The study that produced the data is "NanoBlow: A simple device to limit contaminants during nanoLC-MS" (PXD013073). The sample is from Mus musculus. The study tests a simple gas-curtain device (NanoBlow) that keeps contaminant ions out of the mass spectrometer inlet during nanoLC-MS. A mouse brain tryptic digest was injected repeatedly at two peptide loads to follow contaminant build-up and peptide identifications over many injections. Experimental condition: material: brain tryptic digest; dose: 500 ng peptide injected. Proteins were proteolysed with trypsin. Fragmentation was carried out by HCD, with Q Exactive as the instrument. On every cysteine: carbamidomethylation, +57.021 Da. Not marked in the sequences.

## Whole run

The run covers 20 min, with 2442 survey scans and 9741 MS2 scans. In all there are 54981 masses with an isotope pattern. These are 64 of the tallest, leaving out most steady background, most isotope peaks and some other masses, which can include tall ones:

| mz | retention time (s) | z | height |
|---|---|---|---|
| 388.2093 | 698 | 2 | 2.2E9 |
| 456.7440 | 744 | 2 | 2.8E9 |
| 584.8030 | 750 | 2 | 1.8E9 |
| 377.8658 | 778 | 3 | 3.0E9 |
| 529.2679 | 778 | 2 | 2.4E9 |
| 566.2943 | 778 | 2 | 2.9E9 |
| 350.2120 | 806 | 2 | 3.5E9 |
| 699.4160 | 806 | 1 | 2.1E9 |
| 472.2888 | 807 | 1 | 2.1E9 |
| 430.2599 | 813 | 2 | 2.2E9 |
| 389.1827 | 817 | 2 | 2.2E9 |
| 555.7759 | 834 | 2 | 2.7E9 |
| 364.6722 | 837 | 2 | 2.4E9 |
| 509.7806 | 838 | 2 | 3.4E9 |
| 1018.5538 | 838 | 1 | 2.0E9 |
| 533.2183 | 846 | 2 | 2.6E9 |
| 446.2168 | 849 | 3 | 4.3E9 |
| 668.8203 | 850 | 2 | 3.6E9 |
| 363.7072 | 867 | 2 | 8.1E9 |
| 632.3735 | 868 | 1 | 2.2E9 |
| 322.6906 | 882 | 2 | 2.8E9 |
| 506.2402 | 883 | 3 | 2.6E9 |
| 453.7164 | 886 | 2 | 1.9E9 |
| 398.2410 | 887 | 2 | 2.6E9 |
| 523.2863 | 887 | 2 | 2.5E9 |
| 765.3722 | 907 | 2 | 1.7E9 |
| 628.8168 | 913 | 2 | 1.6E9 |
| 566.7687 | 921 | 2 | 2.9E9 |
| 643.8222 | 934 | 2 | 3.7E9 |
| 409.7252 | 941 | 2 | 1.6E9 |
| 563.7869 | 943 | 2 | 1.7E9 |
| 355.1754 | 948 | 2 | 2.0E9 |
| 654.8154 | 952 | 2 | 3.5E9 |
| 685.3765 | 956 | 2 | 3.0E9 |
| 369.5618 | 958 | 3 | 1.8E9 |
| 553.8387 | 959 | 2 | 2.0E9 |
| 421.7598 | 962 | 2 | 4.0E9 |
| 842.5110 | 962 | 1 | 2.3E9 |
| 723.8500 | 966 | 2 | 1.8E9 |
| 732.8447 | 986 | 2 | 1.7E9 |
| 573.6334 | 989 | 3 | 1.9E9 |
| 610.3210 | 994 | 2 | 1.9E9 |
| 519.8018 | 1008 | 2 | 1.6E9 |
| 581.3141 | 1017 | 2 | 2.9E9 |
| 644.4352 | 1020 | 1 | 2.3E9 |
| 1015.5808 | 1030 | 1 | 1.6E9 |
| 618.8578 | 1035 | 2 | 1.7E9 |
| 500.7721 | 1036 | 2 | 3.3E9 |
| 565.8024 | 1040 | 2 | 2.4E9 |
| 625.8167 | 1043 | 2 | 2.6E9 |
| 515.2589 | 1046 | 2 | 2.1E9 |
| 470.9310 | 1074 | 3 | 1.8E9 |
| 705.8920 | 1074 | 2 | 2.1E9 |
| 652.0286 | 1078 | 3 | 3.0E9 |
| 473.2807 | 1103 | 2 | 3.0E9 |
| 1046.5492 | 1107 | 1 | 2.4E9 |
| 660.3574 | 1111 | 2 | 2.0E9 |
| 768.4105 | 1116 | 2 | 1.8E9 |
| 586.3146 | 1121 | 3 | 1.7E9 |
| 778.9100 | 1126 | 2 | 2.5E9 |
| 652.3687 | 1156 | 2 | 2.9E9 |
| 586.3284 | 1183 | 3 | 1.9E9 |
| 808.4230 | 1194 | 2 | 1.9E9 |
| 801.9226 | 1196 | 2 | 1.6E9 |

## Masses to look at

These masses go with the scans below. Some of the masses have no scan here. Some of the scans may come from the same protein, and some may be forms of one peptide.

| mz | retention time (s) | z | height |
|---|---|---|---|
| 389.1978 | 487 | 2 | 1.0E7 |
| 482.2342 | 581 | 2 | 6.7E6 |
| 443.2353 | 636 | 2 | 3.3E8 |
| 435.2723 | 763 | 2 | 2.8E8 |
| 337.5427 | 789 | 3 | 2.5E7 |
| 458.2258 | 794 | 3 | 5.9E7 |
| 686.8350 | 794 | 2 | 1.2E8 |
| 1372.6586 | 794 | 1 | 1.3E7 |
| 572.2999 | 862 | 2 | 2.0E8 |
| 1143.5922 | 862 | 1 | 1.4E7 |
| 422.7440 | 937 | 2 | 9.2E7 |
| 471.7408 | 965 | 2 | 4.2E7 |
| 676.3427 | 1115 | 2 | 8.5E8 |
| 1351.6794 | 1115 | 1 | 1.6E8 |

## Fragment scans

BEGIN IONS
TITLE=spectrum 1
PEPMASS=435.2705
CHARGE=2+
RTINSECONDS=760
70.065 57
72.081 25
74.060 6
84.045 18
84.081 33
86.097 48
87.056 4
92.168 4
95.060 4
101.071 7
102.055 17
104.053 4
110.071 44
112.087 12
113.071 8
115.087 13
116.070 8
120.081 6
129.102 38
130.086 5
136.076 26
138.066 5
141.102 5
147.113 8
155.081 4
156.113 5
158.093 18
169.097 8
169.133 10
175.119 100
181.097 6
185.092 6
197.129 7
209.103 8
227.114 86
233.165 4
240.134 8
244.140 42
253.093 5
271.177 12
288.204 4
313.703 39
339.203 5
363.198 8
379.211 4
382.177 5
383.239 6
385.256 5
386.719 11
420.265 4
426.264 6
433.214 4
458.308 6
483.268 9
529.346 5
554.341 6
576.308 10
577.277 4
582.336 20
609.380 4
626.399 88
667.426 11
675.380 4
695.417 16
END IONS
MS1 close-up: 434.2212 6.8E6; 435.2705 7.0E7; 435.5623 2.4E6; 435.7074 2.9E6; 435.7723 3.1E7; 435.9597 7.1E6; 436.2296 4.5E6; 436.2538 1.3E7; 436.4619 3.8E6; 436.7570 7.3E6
Matched peaks:
175.119  y1
288.204  y2
458.308  y4
529.346  y5
626.399  y6
313.703  y6++
244.140  b2
483.268  b5
582.336  b6
695.417  b7
158.093  y1-NH3
271.177  y2-NH3
383.239  y7-NH3++
227.114  b2-NH3
554.341  a6
667.426  a7
426.264  parent-H2O++
141.102  internal PA-CO
169.097  internal PA
240.134  internal PAA
339.203  internal PAAV
70.065  P immonium
72.081  V immonium
86.097  L/I immonium
112.087  R-NH3 immonium
Peptide candidates:
- SRPAAVLR [secure]
Protein: Cell adhesion molecule 4 (Cadm4, Q8R464)

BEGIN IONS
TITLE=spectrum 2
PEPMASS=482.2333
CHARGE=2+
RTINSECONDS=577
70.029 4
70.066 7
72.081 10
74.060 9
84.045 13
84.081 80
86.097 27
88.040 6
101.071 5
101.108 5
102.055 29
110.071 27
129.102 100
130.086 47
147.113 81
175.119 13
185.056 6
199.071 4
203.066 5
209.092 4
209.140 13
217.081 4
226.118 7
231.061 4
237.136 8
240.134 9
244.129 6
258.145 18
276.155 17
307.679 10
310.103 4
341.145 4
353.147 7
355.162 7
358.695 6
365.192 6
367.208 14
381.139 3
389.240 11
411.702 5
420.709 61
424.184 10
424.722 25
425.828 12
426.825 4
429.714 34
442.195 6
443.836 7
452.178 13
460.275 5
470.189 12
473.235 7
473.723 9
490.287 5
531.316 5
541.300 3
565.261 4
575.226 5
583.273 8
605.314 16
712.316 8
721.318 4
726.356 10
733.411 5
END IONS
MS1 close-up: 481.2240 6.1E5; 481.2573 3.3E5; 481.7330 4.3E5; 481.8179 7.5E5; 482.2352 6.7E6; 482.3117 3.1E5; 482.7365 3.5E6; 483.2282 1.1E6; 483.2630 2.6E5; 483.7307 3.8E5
Matched peaks:
147.113  y1
276.155  y2
389.240  y3
490.287  y4
605.314  y5
733.411  y6
367.208  y6++
424.722  y7++
231.061  b2
575.226  b5
129.102  y1-H2O
130.086  y1-NH3
258.145  y2-H2O
237.136  y4-NH3++
358.695  y6-NH3++
341.145  b3-H2O
88.040  a1
203.066  a2
473.235  parent-H2O++
473.723  parent-NH3++
74.060  T immonium
84.045  E-H2O immonium
84.081  K-NH3 immonium
86.097  L/I immonium
101.108  K immonium
102.055  E immonium
Peptide candidates:
- DDKDTIEK [probable]
Protein: Ras-related C3 botulinum toxin substrate 1 (Rac1, P63001) (or a close relative)

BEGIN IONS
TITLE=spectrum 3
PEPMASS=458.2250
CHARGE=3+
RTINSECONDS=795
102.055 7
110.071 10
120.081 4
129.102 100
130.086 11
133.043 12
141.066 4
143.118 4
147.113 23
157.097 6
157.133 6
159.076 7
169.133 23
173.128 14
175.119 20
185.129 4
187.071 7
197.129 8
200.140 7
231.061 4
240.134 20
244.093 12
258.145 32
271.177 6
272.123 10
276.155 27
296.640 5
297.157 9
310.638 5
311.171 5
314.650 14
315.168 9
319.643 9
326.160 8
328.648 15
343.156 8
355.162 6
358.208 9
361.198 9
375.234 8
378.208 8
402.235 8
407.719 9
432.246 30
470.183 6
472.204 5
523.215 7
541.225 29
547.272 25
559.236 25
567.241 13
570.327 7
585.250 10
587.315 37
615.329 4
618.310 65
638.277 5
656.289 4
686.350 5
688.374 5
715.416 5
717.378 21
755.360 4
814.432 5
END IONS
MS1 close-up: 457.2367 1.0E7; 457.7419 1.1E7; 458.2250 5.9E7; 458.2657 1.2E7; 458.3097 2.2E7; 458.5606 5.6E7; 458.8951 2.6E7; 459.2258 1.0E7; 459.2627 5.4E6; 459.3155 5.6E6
Matched peaks:
147.113  y1
276.155  y2
432.246  y4
547.272  y5
618.310  y6
717.378  y7
814.432  y8
407.719  y8++
258.145  b2
559.236  b5
656.289  b6
328.648  b6++
755.360  b7
129.102  y1-H2O
130.086  y1-NH3
240.134  b2-H2O
355.162  b3-H2O
470.183  b4-H2O
541.225  b5-H2O
638.277  b6-H2O
319.643  b6-H2O++
102.055  a1
157.097  internal GV
159.076  internal DA-CO
169.133  internal PV-CO
187.071  internal DA
197.129  internal PV
231.061  internal DD
244.093  internal ADG
272.123  internal DGV
Peptide candidates:
- EKDDAPVADGVEK [secure]
Protein: Neuromodulin (Gap43, P06837)

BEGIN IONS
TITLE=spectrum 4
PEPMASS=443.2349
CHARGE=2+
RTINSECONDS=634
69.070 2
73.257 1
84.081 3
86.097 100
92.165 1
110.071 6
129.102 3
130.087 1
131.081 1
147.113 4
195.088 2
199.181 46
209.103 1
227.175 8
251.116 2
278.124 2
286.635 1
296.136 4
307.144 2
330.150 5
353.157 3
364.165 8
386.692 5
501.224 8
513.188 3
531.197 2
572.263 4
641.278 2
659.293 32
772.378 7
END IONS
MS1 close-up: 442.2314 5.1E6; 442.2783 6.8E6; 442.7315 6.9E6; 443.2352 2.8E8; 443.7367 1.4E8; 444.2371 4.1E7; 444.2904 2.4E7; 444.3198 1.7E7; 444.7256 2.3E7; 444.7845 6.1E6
Matched peaks:
147.113  y1
307.144  y2
364.165  y3
501.224  y4
251.116  y4++
572.263  y5
286.635  y5++
659.293  y6
330.150  y6++
772.378  y7
386.692  y7++
227.175  b2
129.102  y1-H2O
130.087  y1-NH3
278.124  y5-NH3++
641.278  y6-H2O
199.181  a2
195.088  internal HG
209.103  internal AH
296.136  internal SAH
353.157  internal SAHG
84.081  K-NH3 immonium
86.097  L/I immonium
110.071  H immonium
Peptide candidates:
- IISAHGCK [secure]
Protein: Sodium/potassium-transporting ATPase subunit alpha-3 (Atp1a3, Q6PIC6)

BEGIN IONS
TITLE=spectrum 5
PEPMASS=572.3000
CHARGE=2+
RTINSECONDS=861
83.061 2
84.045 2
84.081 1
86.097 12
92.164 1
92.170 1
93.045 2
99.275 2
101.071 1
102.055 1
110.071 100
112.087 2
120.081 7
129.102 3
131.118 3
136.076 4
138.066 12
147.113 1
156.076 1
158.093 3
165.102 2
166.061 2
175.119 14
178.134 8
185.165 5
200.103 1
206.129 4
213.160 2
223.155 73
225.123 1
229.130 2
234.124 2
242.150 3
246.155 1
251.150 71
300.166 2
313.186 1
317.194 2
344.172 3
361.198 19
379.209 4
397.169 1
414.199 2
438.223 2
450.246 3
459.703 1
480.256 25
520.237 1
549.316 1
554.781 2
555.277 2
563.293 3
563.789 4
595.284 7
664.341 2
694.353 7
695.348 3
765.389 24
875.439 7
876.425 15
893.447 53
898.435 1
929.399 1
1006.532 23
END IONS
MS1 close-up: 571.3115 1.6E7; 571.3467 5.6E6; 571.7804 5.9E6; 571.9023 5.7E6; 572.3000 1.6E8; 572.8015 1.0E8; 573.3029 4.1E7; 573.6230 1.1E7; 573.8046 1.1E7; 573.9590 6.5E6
Matched peaks:
175.119  y1
246.155  y2
317.194  y3
480.256  y4
595.284  y5
694.353  y6
765.389  y7
893.447  y8
1006.532  y9
251.150  b2
379.209  b3
450.246  b4
549.316  b5
664.341  b6
898.435  b8
158.093  y1-NH3
229.130  y2-NH3
300.166  y3-NH3
875.439  y8-H2O
876.425  y8-NH3
438.223  y8-H2O++
361.198  b3-H2O
223.155  a2
563.293  parent-H2O++
563.789  parent-NH3++
200.103  internal QA
242.150  internal LQ
313.186  internal LQA
414.199  internal QAVD
84.045  Q-NH3 immonium
86.097  L/I immonium
101.071  Q immonium
110.071  H immonium
112.087  R-NH3 immonium
136.076  Y immonium
Peptide candidates:
- HLQAVDYAAR [secure]
Protein: Synaptic vesicle glycoprotein 2A (Sv2a, Q9JIS5)

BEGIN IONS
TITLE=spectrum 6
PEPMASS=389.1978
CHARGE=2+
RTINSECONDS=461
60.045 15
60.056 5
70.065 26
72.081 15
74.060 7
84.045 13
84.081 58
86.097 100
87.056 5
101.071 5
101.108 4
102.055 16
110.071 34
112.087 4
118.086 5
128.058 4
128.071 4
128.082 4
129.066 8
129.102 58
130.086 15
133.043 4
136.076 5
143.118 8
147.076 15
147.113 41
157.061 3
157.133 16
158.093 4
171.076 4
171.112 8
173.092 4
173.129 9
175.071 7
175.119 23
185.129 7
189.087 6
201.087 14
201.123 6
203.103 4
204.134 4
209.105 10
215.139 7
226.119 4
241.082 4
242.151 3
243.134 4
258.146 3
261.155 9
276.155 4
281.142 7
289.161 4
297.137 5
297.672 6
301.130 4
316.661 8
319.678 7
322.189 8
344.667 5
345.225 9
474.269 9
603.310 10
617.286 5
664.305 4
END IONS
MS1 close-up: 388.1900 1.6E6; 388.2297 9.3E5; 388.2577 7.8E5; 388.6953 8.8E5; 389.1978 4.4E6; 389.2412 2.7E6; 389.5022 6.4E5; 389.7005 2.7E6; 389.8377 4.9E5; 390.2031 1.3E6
Matched peaks:
147.113  y1
204.134  y2
175.071  b2
129.102  y1-H2O
130.086  y1-NH3
157.061  b2-H2O
60.045  a1
147.076  a2
84.045  E-H2O immonium
84.081  K-NH3 immonium
87.056  N immonium
101.108  K immonium
102.055  E immonium
112.087  R-NH3 immonium
Peptide candidates:
- SSENRGK [probable]
Protein: Uncharacterized protein (Il6ra, V9H161)

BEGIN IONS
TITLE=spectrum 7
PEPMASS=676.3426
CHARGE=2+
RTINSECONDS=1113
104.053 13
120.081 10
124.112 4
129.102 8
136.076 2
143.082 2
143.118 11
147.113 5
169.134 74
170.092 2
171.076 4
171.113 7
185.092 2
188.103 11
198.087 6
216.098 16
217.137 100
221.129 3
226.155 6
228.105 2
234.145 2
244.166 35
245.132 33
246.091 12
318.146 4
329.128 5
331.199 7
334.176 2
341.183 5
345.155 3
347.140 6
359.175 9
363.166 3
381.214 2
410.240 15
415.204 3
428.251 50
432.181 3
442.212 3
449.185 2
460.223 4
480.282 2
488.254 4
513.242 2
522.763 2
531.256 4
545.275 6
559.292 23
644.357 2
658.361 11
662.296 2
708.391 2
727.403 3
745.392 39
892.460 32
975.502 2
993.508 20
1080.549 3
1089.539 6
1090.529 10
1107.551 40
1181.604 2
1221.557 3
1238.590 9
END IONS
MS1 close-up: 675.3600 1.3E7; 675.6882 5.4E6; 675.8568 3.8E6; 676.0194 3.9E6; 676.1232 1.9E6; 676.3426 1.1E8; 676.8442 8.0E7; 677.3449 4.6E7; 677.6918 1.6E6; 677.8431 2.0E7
Matched peaks:
147.113  y1
244.166  y2
331.199  y3
428.251  y4
559.292  y5
658.361  y6
745.392  y7
892.460  y8
993.508  y9
1107.551  y10
1238.590  y11
245.132  b2
359.175  b3
460.223  b4
129.102  y1-H2O
226.155  y2-H2O
410.240  y4-H2O
975.502  y9-H2O
488.254  y9-H2O++
1089.539  y10-H2O
1090.529  y10-NH3
545.275  y10-H2O++
1221.557  y11-NH3
442.212  b4-H2O
217.137  a2
185.092  internal PS
188.103  internal NT-CO
198.087  internal NT-H2O
216.098  internal NT
246.091  internal MN
318.146  internal SVM
329.128  internal MNT-H2O
334.176  internal FSV
345.155  internal NTF-H2O
347.140  internal MNT
363.166  internal NTF
415.204  internal SVMP
104.053  M immonium
120.081  F immonium
Peptide candidates:
- IMNTFSVMPSPK [secure]
Protein: Tubulin beta-2A chain (Tubb2a, Q7TMM9) (or a close relative)

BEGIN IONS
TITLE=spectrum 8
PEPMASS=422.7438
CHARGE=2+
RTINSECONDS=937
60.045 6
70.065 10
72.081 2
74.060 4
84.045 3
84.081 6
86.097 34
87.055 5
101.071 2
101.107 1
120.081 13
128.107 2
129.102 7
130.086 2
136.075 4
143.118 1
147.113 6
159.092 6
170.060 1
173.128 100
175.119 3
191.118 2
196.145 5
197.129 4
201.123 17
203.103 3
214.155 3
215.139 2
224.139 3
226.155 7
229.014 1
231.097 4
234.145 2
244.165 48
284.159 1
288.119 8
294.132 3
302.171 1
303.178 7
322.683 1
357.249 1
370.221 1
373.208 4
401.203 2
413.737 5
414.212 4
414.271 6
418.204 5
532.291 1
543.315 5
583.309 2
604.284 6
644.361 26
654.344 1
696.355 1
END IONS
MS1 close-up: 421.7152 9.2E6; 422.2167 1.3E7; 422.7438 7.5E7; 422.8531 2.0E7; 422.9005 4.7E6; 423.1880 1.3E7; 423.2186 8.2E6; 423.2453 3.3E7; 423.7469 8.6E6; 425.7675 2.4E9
Matched peaks:
543.315  y6
644.361  y7
201.123  b2
302.171  b3
373.208  b4
284.159  b3-H2O
60.045  a1
173.128  a2
413.737  parent-H2O++
197.129  internal PV
215.139  internal LT
70.065  P immonium
72.081  V immonium
74.060  T immonium
86.097  L/I immonium
Peptide candidates:
- SLTAPVGVT [favoured]
Protein: Uncharacterized protein (5830417I10Rik, Q3TZG1), if the peptide is right

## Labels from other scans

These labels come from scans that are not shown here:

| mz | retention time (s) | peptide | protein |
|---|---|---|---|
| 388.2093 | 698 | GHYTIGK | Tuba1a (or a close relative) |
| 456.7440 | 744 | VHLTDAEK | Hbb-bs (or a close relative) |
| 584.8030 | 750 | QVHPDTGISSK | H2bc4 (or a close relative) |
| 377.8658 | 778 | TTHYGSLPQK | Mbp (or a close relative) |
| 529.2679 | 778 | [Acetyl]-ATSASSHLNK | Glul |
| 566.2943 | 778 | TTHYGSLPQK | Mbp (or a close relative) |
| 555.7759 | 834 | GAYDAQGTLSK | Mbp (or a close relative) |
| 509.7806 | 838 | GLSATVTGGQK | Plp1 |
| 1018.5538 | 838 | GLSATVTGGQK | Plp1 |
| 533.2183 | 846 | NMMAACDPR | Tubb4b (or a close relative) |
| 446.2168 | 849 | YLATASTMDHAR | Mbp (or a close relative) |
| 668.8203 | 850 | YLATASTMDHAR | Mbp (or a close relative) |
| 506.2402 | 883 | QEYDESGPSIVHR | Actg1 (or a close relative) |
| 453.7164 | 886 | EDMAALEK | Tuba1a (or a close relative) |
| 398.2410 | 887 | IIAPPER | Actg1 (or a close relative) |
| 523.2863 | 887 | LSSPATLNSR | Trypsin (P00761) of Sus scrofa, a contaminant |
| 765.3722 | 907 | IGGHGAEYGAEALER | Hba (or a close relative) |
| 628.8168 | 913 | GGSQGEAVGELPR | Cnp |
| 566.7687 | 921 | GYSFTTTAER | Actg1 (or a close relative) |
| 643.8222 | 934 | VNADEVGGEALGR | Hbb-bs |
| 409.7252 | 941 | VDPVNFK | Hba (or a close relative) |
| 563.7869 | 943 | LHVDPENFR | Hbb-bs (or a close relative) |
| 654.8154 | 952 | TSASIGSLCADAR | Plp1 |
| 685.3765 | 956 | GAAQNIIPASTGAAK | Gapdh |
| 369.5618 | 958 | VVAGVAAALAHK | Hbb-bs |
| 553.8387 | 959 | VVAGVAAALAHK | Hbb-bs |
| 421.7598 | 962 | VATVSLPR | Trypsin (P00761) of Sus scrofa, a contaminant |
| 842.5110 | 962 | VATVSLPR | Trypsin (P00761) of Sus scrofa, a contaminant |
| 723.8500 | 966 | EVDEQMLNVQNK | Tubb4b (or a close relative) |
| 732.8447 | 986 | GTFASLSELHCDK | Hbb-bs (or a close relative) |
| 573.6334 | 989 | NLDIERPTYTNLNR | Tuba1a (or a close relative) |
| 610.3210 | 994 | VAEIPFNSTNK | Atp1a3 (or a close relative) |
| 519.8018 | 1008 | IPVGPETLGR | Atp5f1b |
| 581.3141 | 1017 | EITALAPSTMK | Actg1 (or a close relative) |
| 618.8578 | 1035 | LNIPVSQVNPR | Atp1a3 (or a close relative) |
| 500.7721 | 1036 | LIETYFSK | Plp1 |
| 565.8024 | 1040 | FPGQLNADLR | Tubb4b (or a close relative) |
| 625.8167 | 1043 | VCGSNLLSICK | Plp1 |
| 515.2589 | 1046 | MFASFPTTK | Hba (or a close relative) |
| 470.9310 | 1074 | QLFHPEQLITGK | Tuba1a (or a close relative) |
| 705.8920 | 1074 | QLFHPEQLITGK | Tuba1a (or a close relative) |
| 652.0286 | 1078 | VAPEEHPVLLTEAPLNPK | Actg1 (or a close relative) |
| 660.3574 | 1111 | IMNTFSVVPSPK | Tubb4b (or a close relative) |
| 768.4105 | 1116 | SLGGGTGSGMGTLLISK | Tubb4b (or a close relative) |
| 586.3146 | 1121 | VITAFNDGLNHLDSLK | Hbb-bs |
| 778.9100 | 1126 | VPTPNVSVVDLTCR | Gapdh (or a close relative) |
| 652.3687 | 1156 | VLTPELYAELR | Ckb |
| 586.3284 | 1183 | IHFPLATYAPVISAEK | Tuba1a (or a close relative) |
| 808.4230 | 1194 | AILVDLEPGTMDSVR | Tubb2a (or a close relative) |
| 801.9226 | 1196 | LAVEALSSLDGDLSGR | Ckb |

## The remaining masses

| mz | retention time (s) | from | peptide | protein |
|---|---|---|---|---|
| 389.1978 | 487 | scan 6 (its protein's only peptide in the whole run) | SSENRGK | Il6ra (rests on one peptide) |
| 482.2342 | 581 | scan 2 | DDKDTIEK | Rac1 (or a close relative) |
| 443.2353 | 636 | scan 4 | IISAHGCK | Atp1a3 |
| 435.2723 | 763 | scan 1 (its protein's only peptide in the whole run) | SRPAAVLR | Cadm4 (rests on one peptide) |
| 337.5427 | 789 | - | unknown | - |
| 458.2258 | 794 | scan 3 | EKDDAPVADGVEK | Gap43 |
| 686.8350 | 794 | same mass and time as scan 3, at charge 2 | EKDDAPVADGVEK | Gap43 |
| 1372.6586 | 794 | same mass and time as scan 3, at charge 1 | EKDDAPVADGVEK | Gap43 |
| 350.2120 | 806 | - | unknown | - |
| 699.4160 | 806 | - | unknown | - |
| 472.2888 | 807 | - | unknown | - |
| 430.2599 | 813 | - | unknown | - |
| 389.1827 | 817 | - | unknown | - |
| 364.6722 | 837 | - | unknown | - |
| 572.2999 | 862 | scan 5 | HLQAVDYAAR | Sv2a |
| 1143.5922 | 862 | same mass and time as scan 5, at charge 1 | HLQAVDYAAR | Sv2a |
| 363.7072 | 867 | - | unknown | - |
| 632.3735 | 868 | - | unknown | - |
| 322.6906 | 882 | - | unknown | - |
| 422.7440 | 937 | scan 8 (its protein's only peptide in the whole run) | SLTAPVGVT (uncertain) | Uncharacterized protein (Q3TZG1), if the peptide is right (rests on one peptide) |
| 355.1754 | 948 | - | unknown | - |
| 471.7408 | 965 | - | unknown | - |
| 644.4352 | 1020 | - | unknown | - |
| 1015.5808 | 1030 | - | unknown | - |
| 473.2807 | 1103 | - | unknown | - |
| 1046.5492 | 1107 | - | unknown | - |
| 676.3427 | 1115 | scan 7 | IMNTFSVMPSPK | Tubb2a (or a close relative) |
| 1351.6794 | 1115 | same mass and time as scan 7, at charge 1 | IMNTFSVMPSPK | Tubb2a (or a close relative) |